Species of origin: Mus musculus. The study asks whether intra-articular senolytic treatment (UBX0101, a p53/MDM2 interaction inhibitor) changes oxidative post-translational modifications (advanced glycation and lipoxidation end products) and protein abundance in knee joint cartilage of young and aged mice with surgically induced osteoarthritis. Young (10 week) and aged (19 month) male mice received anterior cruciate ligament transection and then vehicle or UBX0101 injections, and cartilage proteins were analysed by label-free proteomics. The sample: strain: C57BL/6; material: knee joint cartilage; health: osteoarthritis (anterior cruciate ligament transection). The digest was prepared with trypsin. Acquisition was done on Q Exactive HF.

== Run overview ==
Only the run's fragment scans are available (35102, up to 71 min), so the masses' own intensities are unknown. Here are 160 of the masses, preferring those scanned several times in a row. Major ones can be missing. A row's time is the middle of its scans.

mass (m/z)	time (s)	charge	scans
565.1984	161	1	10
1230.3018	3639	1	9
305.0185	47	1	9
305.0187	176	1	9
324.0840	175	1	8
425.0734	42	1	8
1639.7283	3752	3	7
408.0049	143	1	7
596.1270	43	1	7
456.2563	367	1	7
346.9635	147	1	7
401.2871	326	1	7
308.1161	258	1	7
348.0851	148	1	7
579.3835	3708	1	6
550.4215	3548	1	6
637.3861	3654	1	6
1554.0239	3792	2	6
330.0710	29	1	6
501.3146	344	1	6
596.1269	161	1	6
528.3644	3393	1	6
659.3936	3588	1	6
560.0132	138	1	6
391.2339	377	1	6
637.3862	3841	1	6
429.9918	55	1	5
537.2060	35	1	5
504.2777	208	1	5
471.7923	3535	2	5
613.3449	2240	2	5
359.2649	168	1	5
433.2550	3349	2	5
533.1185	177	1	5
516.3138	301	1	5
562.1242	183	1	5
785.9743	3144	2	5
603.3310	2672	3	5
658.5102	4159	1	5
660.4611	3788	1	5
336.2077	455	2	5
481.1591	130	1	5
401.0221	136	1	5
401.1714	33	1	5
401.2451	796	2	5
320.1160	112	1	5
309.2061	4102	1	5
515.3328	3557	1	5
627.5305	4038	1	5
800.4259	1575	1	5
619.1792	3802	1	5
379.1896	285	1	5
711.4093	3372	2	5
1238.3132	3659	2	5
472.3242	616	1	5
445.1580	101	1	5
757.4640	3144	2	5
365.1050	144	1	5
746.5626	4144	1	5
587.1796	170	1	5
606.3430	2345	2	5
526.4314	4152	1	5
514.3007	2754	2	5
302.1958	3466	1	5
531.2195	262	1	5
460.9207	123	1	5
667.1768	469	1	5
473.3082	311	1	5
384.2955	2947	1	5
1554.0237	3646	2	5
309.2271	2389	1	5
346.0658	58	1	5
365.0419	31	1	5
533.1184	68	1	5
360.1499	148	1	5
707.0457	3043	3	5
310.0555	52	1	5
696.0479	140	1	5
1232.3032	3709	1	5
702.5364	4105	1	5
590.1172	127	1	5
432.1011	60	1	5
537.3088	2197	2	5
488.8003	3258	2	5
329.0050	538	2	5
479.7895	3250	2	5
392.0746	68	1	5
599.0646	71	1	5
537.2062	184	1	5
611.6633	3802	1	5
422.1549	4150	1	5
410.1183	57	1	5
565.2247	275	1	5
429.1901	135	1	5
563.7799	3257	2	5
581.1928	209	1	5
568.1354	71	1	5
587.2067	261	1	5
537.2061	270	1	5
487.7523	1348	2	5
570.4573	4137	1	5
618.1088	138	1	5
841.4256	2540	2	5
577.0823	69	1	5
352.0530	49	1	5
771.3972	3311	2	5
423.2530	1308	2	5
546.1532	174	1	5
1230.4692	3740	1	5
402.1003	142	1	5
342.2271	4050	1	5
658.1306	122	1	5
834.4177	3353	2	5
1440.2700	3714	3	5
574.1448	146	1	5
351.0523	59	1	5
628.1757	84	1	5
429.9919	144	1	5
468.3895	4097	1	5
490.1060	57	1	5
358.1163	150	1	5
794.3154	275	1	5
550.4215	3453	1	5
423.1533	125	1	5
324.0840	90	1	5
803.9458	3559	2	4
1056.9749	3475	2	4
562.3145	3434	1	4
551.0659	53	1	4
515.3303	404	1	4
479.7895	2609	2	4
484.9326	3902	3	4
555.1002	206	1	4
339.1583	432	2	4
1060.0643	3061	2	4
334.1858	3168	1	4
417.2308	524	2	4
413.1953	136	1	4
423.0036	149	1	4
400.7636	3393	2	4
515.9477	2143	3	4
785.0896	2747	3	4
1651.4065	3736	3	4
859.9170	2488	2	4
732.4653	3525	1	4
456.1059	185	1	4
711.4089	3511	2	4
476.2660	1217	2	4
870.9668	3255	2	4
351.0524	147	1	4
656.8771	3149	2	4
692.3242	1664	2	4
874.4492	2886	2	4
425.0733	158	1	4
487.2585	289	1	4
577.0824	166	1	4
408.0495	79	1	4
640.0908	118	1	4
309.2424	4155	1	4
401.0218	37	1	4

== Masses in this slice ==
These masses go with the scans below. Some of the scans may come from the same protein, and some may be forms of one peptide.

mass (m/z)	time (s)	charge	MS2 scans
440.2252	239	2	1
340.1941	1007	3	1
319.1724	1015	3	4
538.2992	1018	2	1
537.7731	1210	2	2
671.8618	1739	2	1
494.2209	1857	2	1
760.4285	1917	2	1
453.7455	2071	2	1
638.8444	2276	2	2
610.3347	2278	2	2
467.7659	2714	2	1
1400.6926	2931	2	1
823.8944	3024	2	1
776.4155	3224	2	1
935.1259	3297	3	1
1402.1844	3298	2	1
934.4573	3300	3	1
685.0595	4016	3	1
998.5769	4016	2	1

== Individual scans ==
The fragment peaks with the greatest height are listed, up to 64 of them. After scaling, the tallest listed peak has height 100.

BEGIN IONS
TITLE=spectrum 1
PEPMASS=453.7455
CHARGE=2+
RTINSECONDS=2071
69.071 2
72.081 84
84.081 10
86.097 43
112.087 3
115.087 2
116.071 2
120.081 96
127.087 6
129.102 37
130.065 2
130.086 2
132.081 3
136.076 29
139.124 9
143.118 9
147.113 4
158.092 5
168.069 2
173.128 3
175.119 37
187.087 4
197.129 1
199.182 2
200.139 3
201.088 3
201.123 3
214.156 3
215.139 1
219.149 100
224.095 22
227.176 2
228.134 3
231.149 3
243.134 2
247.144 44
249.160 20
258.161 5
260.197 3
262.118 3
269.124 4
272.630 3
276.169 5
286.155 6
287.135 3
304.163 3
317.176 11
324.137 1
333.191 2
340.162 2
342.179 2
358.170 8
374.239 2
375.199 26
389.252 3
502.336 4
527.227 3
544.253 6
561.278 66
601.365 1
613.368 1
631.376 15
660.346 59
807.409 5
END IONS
Identified fragments: {"72.08": "immonium V", "112.09": "immonium R-NH3", "120.08": "immonium F", "158.09": "y1-NH3", "175.12": "y1", "201.09": "int. AE", "219.15": "a2", "247.14": "b2", "272.63": "y4-NH3++", "286.16": "y2-H2O", "287.14": "y2-NH3", "304.16": "y2", "358.17": "y3-NH3", "375.20": "y3", "544.25": "y4-NH3", "561.28": "y4", "660.35": "y5", "807.41": "y6"}
Call: VFVWAER
Estimated confidence: near certain, 99%
Runners-up: -
From: Tenascin-N (Tnn, Q80Z71)

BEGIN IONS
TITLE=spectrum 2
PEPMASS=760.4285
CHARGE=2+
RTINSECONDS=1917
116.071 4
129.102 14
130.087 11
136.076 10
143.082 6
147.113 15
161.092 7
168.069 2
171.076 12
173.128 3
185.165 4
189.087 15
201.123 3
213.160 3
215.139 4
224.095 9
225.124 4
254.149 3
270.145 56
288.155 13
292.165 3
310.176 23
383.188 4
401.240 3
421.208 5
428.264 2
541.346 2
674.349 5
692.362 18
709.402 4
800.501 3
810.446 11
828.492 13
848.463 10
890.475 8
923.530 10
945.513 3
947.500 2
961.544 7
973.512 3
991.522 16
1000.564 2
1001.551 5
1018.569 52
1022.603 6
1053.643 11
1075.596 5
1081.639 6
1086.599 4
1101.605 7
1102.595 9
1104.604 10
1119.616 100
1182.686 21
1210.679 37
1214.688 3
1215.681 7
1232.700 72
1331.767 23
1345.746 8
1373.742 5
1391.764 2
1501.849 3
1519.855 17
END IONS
Identified fragments: {"129.10": "y1-H2O", "130.09": "y1-NH3", "136.08": "immonium Y", "147.11": "y1", "161.09": "a2", "171.08": "b2-H2O", "173.13": "int. TV-CO", "185.17": "int. VL-CO", "189.09": "b2", "201.12": "int. TV", "213.16": "int. VL", "215.14": "int. LT", "254.15": "int. PGV", "270.15": "b3-H2O", "288.16": "b3", "292.17": "y2-H2O", "310.18": "y2", "401.24": "b4", "421.21": "y3-H2O", "428.26": "int. TGLR", "674.35": "y6-H2O", "692.36": "y6", "800.50": "a8", "828.49": "b8", "848.46": "y7", "961.54": "y8", "1000.56": "y9-H2O", "1001.55": "y9-NH3", "1018.57": "y9", "1053.64": "a11", "1081.64": "b11", "1101.61": "y10-H2O", "1102.60": "y10-NH3", "1119.62": "y10", "1182.69": "a12", "1210.68": "b12", "1214.69": "y11-H2O", "1215.68": "y11-NH3", "1232.70": "y11", "1331.77": "y12", "1345.75": "a13", "1373.74": "b13", "1519.86": "p"}
Call: STVLTGLRPGVEYK
Estimated confidence: near certain, 99%
Runners-up: -
From: Tenascin-N (Tnn, Q80Z71)

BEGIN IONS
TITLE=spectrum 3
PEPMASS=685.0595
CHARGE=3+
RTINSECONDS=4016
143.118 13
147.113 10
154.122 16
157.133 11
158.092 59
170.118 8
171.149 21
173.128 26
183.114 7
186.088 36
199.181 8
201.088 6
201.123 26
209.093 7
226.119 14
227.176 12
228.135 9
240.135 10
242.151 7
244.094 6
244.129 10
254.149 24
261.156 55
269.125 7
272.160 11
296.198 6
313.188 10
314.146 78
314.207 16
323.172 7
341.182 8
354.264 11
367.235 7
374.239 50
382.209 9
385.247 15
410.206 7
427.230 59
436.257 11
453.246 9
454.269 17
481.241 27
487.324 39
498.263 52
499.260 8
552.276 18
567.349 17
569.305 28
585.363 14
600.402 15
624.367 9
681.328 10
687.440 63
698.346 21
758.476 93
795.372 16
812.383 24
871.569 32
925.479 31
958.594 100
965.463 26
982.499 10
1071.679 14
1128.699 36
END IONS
Identified fragments: {"147.11": "y1", "158.09": "a2", "173.13": "int. IS-CO", "183.11": "int. IS-H2O", "186.09": "b2", "199.18": "int. LL-CO", "201.09": "int. AE", "201.12": "int. IS", "227.18": "int. LL", "228.14": "int. NL", "242.15": "int. QL", "244.09": "int. EN", "244.13": "y2-NH3", "254.15": "int. SLA-H2O", "261.16": "y2", "272.16": "int. SLA", "296.20": "int. ISL-H2O", "313.19": "int. AQL", "314.15": "b3", "314.21": "int. ISL", "374.24": "y3", "385.25": "int. ISLA", "410.21": "b4-NH3", "427.23": "b4", "481.24": "b5-NH3", "487.32": "y4", "498.26": "b5", "552.28": "b6-NH3", "569.31": "b6", "600.40": "y5", "687.44": "y6", "698.35": "b7", "758.48": "y7", "812.38": "b8", "871.57": "y8", "925.48": "b9", "958.59": "y9", "965.46": "b10-NH3", "982.50": "b10", "1071.68": "y10", "1128.70": "y11"}
Call: (+57.02)-GAQLAAENLGISLASLLLNK
Estimated confidence: likely, 65%
Runners-up: -
From: Porphobilinogen deaminase (Hmbs, P22907), if the peptide is right

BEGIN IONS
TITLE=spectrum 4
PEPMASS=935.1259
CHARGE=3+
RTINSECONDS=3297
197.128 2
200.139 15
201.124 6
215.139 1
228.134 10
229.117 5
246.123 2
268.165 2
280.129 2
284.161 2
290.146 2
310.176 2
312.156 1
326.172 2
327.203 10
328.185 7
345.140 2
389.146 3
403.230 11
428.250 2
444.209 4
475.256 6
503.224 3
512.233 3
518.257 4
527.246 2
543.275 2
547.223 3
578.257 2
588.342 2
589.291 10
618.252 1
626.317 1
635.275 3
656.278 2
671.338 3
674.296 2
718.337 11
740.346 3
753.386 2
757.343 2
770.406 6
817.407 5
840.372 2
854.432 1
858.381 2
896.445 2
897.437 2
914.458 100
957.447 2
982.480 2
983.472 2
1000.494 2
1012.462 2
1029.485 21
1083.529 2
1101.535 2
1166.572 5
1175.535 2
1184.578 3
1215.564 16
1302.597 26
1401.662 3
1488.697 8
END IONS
Identified fragments: {"197.13": "int. PV", "200.14": "a2", "201.12": "int. VT", "215.14": "int. TL", "228.13": "b2", "229.12": "int. VE", "290.15": "y2", "310.18": "b3-NH3", "312.16": "int. DPV", "326.17": "int. PVE", "327.20": "b3", "345.14": "int. TDQ", "389.15": "int. SWD", "403.23": "y3", "428.25": "b4", "444.21": "int. VTDQ", "512.23": "int. PVEAD", "518.26": "y4", "543.28": "b5", "589.29": "y5", "671.34": "b6", "718.34": "y6", "770.41": "b7", "817.41": "y7", "854.43": "b8-NH3", "896.45": "y8-H2O", "897.44": "y8-NH3", "914.46": "y8", "982.48": "b9-H2O", "983.47": "b9-NH3", "1000.49": "b9", "1012.46": "y9-NH3", "1029.49": "y9", "1083.53": "b10-H2O", "1101.54": "b10", "1184.58": "b11-H2O", "1215.56": "y10", "1302.60": "y11", "1401.66": "y12", "1488.70": "y13"}
Call: NLVTDQVTETTLSVSWDPVEADIDR
Estimated confidence: near certain, 99%
Runners-up: -
From: Tenascin-N (Tnn, Q80Z71)

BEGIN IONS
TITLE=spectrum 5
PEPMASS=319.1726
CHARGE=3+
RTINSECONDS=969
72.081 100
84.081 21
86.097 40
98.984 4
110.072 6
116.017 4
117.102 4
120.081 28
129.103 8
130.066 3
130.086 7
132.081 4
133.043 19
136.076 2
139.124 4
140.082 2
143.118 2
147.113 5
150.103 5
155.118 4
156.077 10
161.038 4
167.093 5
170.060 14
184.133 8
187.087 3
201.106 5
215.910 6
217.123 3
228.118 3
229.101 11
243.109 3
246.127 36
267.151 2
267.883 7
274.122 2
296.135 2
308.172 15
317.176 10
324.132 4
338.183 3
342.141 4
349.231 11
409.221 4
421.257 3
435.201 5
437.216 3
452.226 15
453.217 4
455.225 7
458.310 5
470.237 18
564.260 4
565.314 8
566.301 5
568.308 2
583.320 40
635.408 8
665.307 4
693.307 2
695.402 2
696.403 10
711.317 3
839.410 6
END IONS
Identified fragments: {"72.08": "immonium V", "84.08": "immonium K-NH3", "86.10": "immonium L/I", "110.07": "immonium H", "133.04": "a1", "156.08": "y1", "228.12": "y4++", "324.13": "y3-H2O", "342.14": "y3", "437.22": "y4-H2O", "455.23": "y4", "565.31": "y5-H2O", "583.32": "y5", "696.40": "y6"}
Call: C(+57.02)VLKIGEH
Estimated confidence: near certain, 98%
Runners-up: -
From: Fructose-bisphosphate aldolase A (Aldoa, P05064)

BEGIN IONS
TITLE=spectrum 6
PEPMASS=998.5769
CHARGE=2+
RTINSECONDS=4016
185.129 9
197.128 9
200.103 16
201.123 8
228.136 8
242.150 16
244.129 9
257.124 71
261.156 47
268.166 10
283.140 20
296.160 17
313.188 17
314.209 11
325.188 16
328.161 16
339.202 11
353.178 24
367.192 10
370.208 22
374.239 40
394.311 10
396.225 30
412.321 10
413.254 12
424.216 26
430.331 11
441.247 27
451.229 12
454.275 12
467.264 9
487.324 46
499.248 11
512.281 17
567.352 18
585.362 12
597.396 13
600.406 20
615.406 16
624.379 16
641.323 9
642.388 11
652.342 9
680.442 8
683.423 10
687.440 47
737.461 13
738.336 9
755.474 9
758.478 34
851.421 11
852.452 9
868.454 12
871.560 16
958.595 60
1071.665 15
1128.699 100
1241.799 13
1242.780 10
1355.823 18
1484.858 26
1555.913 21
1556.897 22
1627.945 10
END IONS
Identified fragments: {"185.13": "int. LA", "200.10": "int. AQ", "201.12": "int. IS", "228.14": "int. NL", "242.15": "int. QL", "244.13": "y2-NH3", "257.12": "b3", "261.16": "y2", "313.19": "int. AQL", "314.21": "int. ISL", "353.18": "b4-NH3", "370.21": "b4", "374.24": "y3", "413.25": "a5", "424.22": "b5-NH3", "441.25": "b5", "487.32": "y4", "512.28": "b6", "600.41": "y5", "641.32": "b7", "687.44": "y6", "738.34": "b8-NH3", "758.48": "y7", "851.42": "b9-NH3", "868.45": "b9", "871.56": "y8", "958.60": "y9", "1071.67": "y10", "1128.70": "y11", "1355.82": "y13", "1484.86": "y14", "1555.91": "y15"}
Call: GAQLAAENLGISLASLLLNK
Estimated confidence: near certain, 99%
Runners-up: -
From: Porphobilinogen deaminase (Hmbs, P22907)

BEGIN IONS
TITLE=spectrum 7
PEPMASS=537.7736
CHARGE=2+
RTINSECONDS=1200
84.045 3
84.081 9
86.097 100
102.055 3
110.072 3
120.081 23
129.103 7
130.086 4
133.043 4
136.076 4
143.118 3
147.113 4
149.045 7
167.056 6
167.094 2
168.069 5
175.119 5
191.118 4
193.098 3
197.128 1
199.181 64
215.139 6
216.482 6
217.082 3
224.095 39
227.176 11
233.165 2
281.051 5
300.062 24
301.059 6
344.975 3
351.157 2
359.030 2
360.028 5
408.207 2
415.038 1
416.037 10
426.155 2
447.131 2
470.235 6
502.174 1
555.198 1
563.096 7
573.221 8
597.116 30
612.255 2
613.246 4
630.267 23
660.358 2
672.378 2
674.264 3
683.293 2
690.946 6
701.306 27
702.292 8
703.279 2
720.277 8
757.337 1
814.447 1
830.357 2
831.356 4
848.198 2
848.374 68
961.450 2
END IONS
Identified fragments: {"84.05": "immonium E-H2O", "84.08": "immonium K-NH3", "86.10": "immonium L/I", "102.06": "immonium E", "110.07": "immonium H", "120.08": "immonium F", "129.10": "y1-H2O", "130.09": "y1-NH3", "133.04": "immonium C(cam)", "147.11": "y1", "199.18": "a2", "227.18": "b2", "351.16": "y5++", "426.16": "int. AC(+57.02)H(+57.02)", "470.24": "y3", "555.20": "int. AC(+57.02)H(+57.02)E", "573.22": "int. FAC(+57.02)H(+57.02)", "612.26": "y4-H2O", "613.25": "y4-NH3", "630.27": "y4", "683.29": "y5-H2O", "701.31": "y5", "830.36": "y6-H2O", "848.37": "y6", "961.45": "y7"}
Call: LIFAC(+57.02)H(+57.02)EK
Estimated confidence: likely, 65%
Runners-up: LIFAC(+57.02)HE(+57.02)K (long shot, 10%)
Localization is not certain.
From: Protein S100-A9 (S100a9, P31725), if the peptide is right

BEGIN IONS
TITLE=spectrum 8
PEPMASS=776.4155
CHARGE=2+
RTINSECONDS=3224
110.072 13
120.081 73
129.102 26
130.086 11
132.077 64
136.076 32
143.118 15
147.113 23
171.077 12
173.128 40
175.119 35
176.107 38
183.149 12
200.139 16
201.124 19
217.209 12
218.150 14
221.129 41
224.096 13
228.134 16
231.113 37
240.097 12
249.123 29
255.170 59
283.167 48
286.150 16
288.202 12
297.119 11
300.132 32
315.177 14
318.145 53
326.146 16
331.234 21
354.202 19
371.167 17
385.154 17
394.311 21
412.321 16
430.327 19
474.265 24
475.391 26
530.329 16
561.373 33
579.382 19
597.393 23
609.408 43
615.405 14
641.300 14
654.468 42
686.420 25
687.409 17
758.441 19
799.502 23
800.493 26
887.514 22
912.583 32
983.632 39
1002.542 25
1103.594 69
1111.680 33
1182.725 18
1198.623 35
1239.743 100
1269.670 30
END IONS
Identified fragments: {"120.08": "immonium F", "129.10": "y1-H2O", "130.09": "y1-NH3", "147.11": "y1", "200.14": "y2-H2O", "201.12": "y2-NH3", "218.15": "y2", "221.13": "a2", "231.11": "b2-H2O", "249.12": "b2", "318.15": "b3-H2O", "331.23": "y3", "687.41": "y6", "800.49": "y7", "887.51": "y8", "1002.54": "y9", "1103.59": "y10"}
Call: FTSITDSLEQVLAK
Estimated confidence: near certain, 99%
Runners-up: -
From: Nebulin (Neb, A0A571BF58)

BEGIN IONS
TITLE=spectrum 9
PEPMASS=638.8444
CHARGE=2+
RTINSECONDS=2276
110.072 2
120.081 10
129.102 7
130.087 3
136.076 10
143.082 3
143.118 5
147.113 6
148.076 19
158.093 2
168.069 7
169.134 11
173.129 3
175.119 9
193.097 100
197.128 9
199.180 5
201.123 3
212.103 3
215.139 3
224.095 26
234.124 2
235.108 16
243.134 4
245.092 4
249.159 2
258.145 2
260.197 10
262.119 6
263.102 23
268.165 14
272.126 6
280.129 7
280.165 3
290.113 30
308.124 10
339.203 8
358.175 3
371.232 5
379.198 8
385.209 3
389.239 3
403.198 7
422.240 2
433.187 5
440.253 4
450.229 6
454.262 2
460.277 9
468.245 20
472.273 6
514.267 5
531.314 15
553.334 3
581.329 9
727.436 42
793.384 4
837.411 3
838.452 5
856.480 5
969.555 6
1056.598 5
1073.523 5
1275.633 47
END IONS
Identified fragments: {"129.10": "y1-H2O", "130.09": "y1-NH3", "136.08": "immonium Y", "143.08": "int. AA", "147.11": "y1", "169.13": "int. PV-CO", "173.13": "int. SL-CO", "193.10": "a1", "197.13": "int. PV", "201.12": "int. SL", "215.14": "int. LE-CO", "243.13": "int. LE", "260.20": "y2", "268.17": "int. PVA", "272.13": "int. AAE", "280.13": "a2", "290.11": "b2-H2O", "308.12": "b2", "339.20": "int. PVAA", "371.23": "y3-H2O", "385.21": "int. AAEL", "389.24": "y3", "403.20": "b3-H2O", "460.28": "y4", "468.25": "int. PVAAE", "531.31": "y5", "581.33": "int. PVAAEL", "727.44": "y7", "856.48": "y8", "969.56": "y9", "1056.60": "y10"}
Call: (+57.02)-YSLEPVAAELK
Estimated confidence: very likely, 90%
Runners-up: -
From: Phosphoglycerate kinase 1 (Pgk1, P09411)

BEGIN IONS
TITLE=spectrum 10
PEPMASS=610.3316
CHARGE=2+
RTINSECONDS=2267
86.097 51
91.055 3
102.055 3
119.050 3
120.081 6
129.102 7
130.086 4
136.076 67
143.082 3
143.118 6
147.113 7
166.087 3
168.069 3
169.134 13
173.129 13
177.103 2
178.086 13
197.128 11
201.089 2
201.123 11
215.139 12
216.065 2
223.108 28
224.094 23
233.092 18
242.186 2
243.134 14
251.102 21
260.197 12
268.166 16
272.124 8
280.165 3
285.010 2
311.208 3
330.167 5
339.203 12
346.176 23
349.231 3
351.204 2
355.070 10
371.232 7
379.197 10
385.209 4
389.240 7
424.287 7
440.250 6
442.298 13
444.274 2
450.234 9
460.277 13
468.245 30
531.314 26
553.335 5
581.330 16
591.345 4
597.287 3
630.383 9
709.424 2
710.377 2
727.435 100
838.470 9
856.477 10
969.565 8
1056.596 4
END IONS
Compared with scan 9, the neutral mass is about 57.03 Da lighter. The peaks in common include scan 9's y2, y3, y4, y5, y7, y8, y9 and y10. Moved by the same mass: that scan's b2 to 251.10.
Identified fragments: {"86.10": "immonium L/I", "102.06": "immonium E", "129.10": "y1-H2O", "130.09": "y1-NH3", "136.08": "immonium Y", "143.08": "int. AA", "147.11": "y1", "169.13": "int. PV-CO", "173.13": "int. SL-CO", "197.13": "int. PV", "201.12": "int. SL", "215.14": "int. LE-CO", "223.11": "a2", "233.09": "b2-H2O", "242.19": "y2-H2O", "243.13": "int. LE", "251.10": "b2", "260.20": "y2", "268.17": "int. PVA", "272.12": "int. AAE", "330.17": "int. SLE", "339.20": "int. PVAA", "346.18": "b3-H2O", "371.23": "y3-H2O", "385.21": "int. AAEL", "389.24": "y3", "460.28": "y4", "468.25": "int. PVAAE", "531.31": "y5", "581.33": "int. PVAAEL", "630.38": "y6", "709.42": "y7-H2O", "727.44": "y7", "838.47": "y8-H2O", "856.48": "y8", "969.57": "y9", "1056.60": "y10"}
Call: YSLEPVAAELK
Estimated confidence: near certain, 99%
Runners-up: -
From: Phosphoglycerate kinase 1 (Pgk1, P09411)

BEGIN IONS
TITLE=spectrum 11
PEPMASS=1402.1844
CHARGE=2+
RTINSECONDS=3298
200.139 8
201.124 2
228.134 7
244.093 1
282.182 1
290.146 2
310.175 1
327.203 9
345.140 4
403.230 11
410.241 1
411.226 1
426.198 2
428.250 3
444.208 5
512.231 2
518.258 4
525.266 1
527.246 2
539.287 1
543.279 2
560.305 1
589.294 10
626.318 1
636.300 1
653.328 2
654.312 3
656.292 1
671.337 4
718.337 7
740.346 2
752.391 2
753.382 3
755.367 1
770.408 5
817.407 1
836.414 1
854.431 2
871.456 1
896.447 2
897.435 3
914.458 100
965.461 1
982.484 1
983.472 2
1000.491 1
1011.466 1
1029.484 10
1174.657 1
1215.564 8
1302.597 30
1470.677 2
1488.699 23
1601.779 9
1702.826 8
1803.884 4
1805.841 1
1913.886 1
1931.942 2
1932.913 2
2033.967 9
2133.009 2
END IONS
Same neutral mass as scan 4, at another charge and at about the same time. Shared peaks include scan 4's y5, y6, y7, y8, y9, y10, y11 and y13.
Identified fragments: {"200.14": "a2", "201.12": "int. VT", "228.13": "b2", "244.09": "int. DQ", "290.15": "y2", "310.18": "b3-NH3", "327.20": "b3", "345.14": "int. TDQ", "403.23": "y3", "410.24": "b4-H2O", "411.23": "b4-NH3", "428.25": "b4", "444.21": "int. VTDQ", "518.26": "y4", "525.27": "b5-H2O", "543.28": "b5", "589.29": "y5", "653.33": "b6-H2O", "654.31": "b6-NH3", "671.34": "b6", "718.34": "y6", "752.39": "b7-H2O", "753.38": "b7-NH3", "770.41": "b7", "817.41": "y7", "854.43": "b8-NH3", "871.46": "b8", "896.45": "y8-H2O", "897.44": "y8-NH3", "914.46": "y8", "982.48": "b9-H2O", "983.47": "b9-NH3", "1000.49": "b9", "1011.47": "y9-H2O", "1029.48": "y9", "1215.56": "y10", "1302.60": "y11", "1470.68": "y13-H2O", "1488.70": "y13", "1601.78": "y14", "1702.83": "y15", "1803.88": "y16", "1932.91": "y17", "2033.97": "y18"}
Call: NLVTDQVTETTLSVSWDPVEADIDR
Estimated confidence: near certain, 99%
Runners-up: -
From: Tenascin-N (Tnn, Q80Z71)

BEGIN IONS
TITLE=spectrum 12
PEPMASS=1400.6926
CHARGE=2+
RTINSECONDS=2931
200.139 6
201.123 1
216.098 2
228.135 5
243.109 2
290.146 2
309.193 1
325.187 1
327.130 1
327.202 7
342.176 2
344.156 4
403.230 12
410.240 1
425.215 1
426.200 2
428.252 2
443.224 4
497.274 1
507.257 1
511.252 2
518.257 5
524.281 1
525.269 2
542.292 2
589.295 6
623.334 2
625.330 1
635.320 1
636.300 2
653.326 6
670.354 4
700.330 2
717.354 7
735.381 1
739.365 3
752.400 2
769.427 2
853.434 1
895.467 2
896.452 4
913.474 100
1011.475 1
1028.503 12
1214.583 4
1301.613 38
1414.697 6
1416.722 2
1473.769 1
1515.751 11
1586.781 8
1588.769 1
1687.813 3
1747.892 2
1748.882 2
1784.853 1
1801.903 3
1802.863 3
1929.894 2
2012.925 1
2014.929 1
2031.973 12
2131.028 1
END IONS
Identified fragments: {"200.14": "a2", "201.12": "int. VT", "216.10": "int. TN", "228.14": "b2", "243.11": "int. NQ", "290.15": "y2", "309.19": "b3-H2O", "325.19": "int. PVQ", "327.20": "b3", "342.18": "int. NQV", "344.16": "int. TNQ", "403.23": "y3", "410.24": "b4-H2O", "428.25": "b4", "443.22": "int. VTNQ", "511.25": "int. PVQAD", "518.26": "y4", "524.28": "b5-H2O", "525.27": "b5-NH3", "542.29": "b5", "589.30": "y5", "653.33": "b6-NH3", "670.35": "b6", "700.33": "y6-NH3", "717.35": "y6", "752.40": "b7-NH3", "769.43": "b7", "853.43": "b8-NH3", "895.47": "y8-H2O", "896.45": "y8-NH3", "913.47": "y8", "1011.48": "y9-NH3", "1028.50": "y9", "1301.61": "y11", "1414.70": "y12", "1515.75": "y13", "1586.78": "b15", "1687.81": "y15", "1784.85": "y16-NH3", "2014.93": "y18-NH3", "2031.97": "y18", "2131.03": "y19"}
Call: NLVTNQVTENTATISWDPVQADIDR
Estimated confidence: near certain, 99%
Runners-up: -
From: Tenascin-N (Tnn, Q80Z71)

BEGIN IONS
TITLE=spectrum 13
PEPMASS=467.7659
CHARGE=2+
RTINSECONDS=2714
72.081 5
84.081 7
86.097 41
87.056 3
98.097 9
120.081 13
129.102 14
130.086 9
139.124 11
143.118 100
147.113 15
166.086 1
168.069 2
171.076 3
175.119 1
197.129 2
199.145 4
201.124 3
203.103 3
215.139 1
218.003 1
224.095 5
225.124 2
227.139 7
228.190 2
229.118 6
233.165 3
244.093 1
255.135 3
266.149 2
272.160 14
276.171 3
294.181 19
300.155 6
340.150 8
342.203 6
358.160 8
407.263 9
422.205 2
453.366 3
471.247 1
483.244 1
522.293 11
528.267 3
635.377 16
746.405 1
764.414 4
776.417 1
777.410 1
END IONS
Identified fragments: {"84.08": "immonium K-NH3", "86.10": "immonium L/I", "120.08": "immonium F", "129.10": "y1-H2O", "130.09": "y1-NH3", "143.12": "a1", "147.11": "y1", "201.12": "int. ID-CO", "229.12": "int. ID", "272.16": "a2", "276.17": "y2-H2O", "294.18": "y2", "300.16": "b2", "340.15": "int. EID-H2O", "342.20": "int. IDL", "358.16": "int. EID", "407.26": "y3", "471.25": "int. EIDL", "522.29": "y4", "528.27": "b4", "635.38": "y5", "746.41": "y6-H2O", "764.41": "y6"}
Call: (+57.02)-LEIDLFK
Estimated confidence: very likely, 90%
Runners-up: -
From: Vascular cell adhesion protein 1 (Vcam1, P29533)

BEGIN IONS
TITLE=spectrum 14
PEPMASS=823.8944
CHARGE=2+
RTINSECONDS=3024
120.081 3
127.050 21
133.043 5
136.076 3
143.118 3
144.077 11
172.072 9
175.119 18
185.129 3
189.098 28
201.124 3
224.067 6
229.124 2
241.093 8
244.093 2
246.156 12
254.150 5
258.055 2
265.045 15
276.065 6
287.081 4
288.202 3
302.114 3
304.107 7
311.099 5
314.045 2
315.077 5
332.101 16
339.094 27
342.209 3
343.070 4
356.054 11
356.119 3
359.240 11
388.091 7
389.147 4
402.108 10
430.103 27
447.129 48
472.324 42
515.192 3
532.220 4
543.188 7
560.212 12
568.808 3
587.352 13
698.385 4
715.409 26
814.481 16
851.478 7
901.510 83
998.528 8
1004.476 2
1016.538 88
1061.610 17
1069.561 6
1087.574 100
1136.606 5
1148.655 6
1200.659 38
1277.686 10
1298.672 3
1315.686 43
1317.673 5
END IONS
Identified fragments: {"133.04": "immonium C(cam)", "144.08": "a1", "172.07": "b1", "175.12": "y1", "185.13": "int. LA", "244.09": "int. QD", "246.16": "y2", "276.07": "int. C(+57.02)D", "304.11": "a2", "315.08": "b2-NH3", "332.10": "b2", "359.24": "y3", "389.15": "int. C(+57.02)DL", "430.10": "b3-NH3", "447.13": "b3", "472.32": "y4", "532.22": "a4", "543.19": "b4-NH3", "560.21": "b4", "587.35": "y5", "698.39": "y6-NH3", "715.41": "y6", "814.48": "y7", "901.51": "y8", "998.53": "y9-H2O", "1016.54": "y9", "1069.56": "y10-H2O", "1087.57": "y10", "1200.66": "y11", "1315.69": "y12"}
Call: (+57.02)-NC(+57.02)DLADSVQDLLAR
Estimated confidence: very likely, 85%
Runners-up: -
From: Tenascin-N (Tnn, Q80Z71)

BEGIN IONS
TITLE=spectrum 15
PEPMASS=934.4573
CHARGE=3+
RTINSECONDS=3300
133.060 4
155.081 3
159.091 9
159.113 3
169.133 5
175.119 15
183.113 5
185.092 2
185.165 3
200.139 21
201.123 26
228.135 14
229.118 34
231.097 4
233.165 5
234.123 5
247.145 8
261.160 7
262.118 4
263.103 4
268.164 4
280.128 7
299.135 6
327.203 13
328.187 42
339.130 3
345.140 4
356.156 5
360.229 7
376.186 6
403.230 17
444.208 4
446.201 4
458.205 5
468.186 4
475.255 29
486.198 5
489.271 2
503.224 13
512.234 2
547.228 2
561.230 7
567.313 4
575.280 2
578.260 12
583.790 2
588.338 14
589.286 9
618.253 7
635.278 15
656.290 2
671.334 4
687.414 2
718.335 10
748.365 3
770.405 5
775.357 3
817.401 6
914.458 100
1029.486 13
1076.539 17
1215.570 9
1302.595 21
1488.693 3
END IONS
Relative to scan 12, the neutral mass is about 0.98 Da heavier. The peaks in common include that scan's b2, b3 and y3. Moved by the same mass: that scan's y6 to 718.34, y8 to 914.46, y9 to 1029.49, y11 to 1302.60.
Identified fragments: {"159.09": "immonium W", "175.12": "y1", "183.11": "int. VT-H2O", "200.14": "a2", "201.12": "int. VT", "228.14": "b2", "229.12": "int. VQ(+0.98)", "231.10": "int. TE", "327.20": "b3", "345.14": "int. TEN", "403.23": "y3", "444.21": "int. VTEN", "486.20": "int. SWDP", "512.23": "int. PVQ(+0.98)AD", "718.34": "y6", "817.40": "y7", "914.46": "y8", "1029.49": "y9", "1215.57": "y10", "1302.60": "y11"}
Call: NLVTNQVTENTATISWDPVQ(+0.98)ADIDR
Estimated confidence: very likely, 90%
Runners-up: -
From: Tenascin-N (Tnn, Q80Z71)

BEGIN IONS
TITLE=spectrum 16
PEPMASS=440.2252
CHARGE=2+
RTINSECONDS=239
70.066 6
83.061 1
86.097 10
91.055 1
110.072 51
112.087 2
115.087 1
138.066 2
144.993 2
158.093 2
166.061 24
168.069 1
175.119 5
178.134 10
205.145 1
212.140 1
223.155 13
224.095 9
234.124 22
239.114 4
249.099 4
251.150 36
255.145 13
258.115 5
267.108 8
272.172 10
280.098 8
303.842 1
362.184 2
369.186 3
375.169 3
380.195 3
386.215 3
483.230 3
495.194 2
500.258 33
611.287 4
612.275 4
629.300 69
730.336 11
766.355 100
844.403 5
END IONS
Identified fragments: {"70.07": "immonium P", "86.10": "immonium L/I", "110.07": "immonium H", "112.09": "immonium R-NH3", "158.09": "y1-NH3", "175.12": "y1", "223.16": "a2", "239.11": "int. HE-CO", "249.10": "int. HE-H2O", "251.15": "b2", "255.15": "y2-NH3", "267.11": "int. HE", "272.17": "y2", "362.18": "b3-H2O", "369.19": "y3-NH3", "375.17": "y6-NH3++", "380.20": "b3", "386.22": "y3", "483.23": "y4-NH3", "495.19": "int. HENN", "500.26": "y4", "611.29": "y5-H2O", "612.28": "y5-NH3", "629.30": "y5", "766.36": "y6"}
Call: LHENNPR
Estimated confidence: near certain, 99%
Runners-up: -
From: Protein S100-A9 (S100a9, P31725)

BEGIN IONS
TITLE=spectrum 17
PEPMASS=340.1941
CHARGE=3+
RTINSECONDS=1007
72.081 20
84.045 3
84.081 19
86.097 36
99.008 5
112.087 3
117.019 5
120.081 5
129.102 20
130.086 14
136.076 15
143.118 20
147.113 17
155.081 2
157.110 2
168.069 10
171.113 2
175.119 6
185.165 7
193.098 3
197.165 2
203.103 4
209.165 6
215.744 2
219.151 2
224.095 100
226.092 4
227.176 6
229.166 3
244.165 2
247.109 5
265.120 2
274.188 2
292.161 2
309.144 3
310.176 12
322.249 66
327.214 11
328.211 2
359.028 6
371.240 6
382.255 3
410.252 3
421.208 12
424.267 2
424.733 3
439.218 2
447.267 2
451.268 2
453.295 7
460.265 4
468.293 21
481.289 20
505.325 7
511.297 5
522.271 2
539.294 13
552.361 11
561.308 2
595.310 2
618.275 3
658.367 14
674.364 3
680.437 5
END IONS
Against scan 2, this peptide measures about 501.28 Da lighter. Recurring here: scan 2's y1 and y2. Shifted by that mass: scan 2's b8 to 327.21 (b3 here).
Identified fragments: {"72.08": "immonium V", "84.05": "immonium E-H2O", "84.08": "immonium K-NH3", "86.10": "immonium L/I", "112.09": "immonium R-NH3", "129.10": "y1-H2O", "130.09": "y1-NH3", "136.08": "immonium Y", "143.12": "a2", "147.11": "y1", "171.11": "b2", "310.18": "y2", "327.21": "b3", "410.25": "int. RPGV", "421.21": "y3-H2O", "424.27": "b4", "424.73": "y7++", "439.22": "y3", "453.30": "a5", "481.29": "b5", "595.31": "y5"}
Call: GLRPGVEYK
Estimated confidence: near certain, 99%
Runners-up: -
From: Tenascin-N (Tnn, Q80Z71)

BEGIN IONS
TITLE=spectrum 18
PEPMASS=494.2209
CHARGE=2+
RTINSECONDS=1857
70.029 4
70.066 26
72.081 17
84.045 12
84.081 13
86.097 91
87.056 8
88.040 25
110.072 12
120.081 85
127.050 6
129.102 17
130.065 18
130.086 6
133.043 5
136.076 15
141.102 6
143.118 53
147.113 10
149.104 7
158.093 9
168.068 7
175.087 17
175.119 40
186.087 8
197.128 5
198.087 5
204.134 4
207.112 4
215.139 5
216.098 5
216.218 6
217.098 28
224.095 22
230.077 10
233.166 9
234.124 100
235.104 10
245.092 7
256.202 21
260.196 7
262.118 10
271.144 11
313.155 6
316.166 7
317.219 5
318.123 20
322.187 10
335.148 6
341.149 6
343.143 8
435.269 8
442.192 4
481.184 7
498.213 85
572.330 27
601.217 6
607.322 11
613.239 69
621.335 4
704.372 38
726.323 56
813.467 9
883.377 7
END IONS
Identified fragments: {"86.10": "immonium L/I", "87.06": "a1", "88.04": "immonium D", "120.08": "immonium F", "133.04": "immonium C(cam)", "136.08": "immonium Y", "158.09": "y1-NH3", "175.12": "y1", "234.12": "a2", "245.09": "b2-NH3", "262.12": "b2", "318.12": "y2-NH3", "335.15": "y2", "481.18": "y3-NH3", "498.21": "y3", "613.24": "y4", "726.32": "y5"}
Call: NFIDYC(+57.02)R
Estimated confidence: likely, 65%
Runners-up: NIFDYC(+57.02)R (long shot, 10%)
The peaks leave doubt about the order of one residue pair.

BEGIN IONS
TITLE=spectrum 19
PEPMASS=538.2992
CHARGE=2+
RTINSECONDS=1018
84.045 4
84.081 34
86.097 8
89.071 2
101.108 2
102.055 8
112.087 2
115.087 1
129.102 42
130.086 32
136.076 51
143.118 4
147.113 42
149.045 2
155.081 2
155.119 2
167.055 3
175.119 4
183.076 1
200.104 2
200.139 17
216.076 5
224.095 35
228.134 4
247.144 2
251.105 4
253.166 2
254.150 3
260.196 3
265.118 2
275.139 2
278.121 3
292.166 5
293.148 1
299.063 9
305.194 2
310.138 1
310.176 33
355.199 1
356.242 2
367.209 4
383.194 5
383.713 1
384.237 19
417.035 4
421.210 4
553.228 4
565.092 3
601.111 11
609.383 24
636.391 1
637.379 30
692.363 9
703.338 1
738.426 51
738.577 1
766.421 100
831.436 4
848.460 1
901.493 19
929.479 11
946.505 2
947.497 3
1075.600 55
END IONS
Relative to scan 17, this peptide measures about 57.02 Da heavier. Shared peaks include that scan's y1 and y2. Moved by the same mass: that scan's b2 to 228.13, b3 to 384.24.
Identified fragments: {"84.05": "immonium E-H2O", "84.08": "immonium K-NH3", "86.10": "immonium L/I", "101.11": "immonium K", "102.06": "immonium E", "112.09": "immonium R-NH3", "129.10": "y1-H2O", "130.09": "y1-NH3", "136.08": "immonium Y", "147.11": "y1", "155.08": "int. PG", "200.14": "a2", "228.13": "b2", "254.15": "int. PGV", "292.17": "y2-H2O", "293.15": "y2-NH3", "310.18": "y2", "356.24": "a3", "367.21": "b3-NH3", "383.19": "int. PGVE", "383.71": "b7++", "384.24": "b3", "421.21": "y3-H2O", "609.38": "a6", "637.38": "b6", "692.36": "y6", "738.43": "a7", "766.42": "b7", "831.44": "y7-NH3", "848.46": "y7", "901.49": "a8", "929.48": "b8"}
Call: (+57.02)-GLRPGVEYK
Estimated confidence: toss-up, 60%
Runners-up: -
From: Tenascin-N (Tnn, Q80Z71), if the peptide is right

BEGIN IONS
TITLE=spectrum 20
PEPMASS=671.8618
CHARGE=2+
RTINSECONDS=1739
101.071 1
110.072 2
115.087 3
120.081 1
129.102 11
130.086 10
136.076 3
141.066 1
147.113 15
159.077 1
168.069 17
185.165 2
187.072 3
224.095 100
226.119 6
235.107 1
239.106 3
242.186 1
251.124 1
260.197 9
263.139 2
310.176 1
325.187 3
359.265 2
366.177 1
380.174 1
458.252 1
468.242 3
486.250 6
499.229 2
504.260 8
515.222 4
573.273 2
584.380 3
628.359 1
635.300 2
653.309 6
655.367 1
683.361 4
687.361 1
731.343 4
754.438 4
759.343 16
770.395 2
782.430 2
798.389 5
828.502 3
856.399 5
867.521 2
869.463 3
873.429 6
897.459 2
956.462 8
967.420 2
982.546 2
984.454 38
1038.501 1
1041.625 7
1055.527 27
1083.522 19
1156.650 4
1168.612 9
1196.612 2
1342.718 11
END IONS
Identified fragments: {"101.07": "immonium Q", "120.08": "immonium F", "129.10": "y1-H2O", "130.09": "y1-NH3", "147.11": "y1", "159.08": "a2", "187.07": "b2", "242.19": "y2-H2O", "260.20": "y2", "325.19": "int. PQV", "359.27": "y3", "380.17": "b7++", "458.25": "int. GRPF", "515.22": "b5", "584.38": "y5", "759.34": "b7", "828.50": "y7", "856.40": "b8", "956.46": "a9", "967.42": "b9-NH3", "984.45": "b9", "1041.63": "y9", "1055.53": "a10", "1083.52": "b10", "1156.65": "y10", "1168.61": "a11", "1196.61": "b11", "1342.72": "p"}
Call: ADDGRPFPQVIK
Estimated confidence: near certain, 99%
Runners-up: -
From: Fructose-bisphosphate aldolase A (Aldoa, P05064)

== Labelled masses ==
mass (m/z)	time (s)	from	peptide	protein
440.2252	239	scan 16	LHENNPR	S100a9
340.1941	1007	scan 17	GLRPGVEYK	Tnn
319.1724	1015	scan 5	C(+57.02)VLKIGEH	Aldoa
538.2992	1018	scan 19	(+57.02)-GLRPGVEYK (uncertain)	Tnn, if the peptide is right
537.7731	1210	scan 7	LIFAC(+57.02)H(+57.02)EK (uncertain)	S100a9, if the peptide is right
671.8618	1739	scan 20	ADDGRPFPQVIK	Aldoa
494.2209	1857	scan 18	NFIDYC(+57.02)R (uncertain)	-
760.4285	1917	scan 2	STVLTGLRPGVEYK	Tnn
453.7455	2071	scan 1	VFVWAER	Tnn
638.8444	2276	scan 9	(+57.02)-YSLEPVAAELK	Pgk1
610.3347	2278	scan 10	YSLEPVAAELK	Pgk1
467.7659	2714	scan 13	(+57.02)-LEIDLFK	Vcam1
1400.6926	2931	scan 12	NLVTNQVTENTATISWDPVQADIDR	Tnn
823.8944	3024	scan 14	(+57.02)-NC(+57.02)DLADSVQDLLAR	Tnn
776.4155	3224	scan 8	FTSITDSLEQVLAK	Neb
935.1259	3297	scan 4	NLVTDQVTETTLSVSWDPVEADIDR	Tnn
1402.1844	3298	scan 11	NLVTDQVTETTLSVSWDPVEADIDR	Tnn
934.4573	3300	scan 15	NLVTNQVTENTATISWDPVQ(+0.98)ADIDR	Tnn
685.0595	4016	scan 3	(+57.02)-GAQLAAENLGISLASLLLNK (uncertain)	Hmbs, if the peptide is right
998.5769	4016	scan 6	GAQLAAENLGISLASLLLNK	Hmbs

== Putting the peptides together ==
- Scans 1, 2, 4, 11, 12, 14, 15 and 17: 6 peptides of Tenascin-N (Tnn, Q80Z71). These scans cover residues 98-111, 509-515, 671-684, 712-736 and 1064-1088 of its 1560 residues. Scan 19 may belong here too.
- Scans 5 and 20: 2 peptides of Fructose-bisphosphate aldolase A (Aldoa, P05064). These scans cover residues 88-99 and 150-157 of its 364 residues.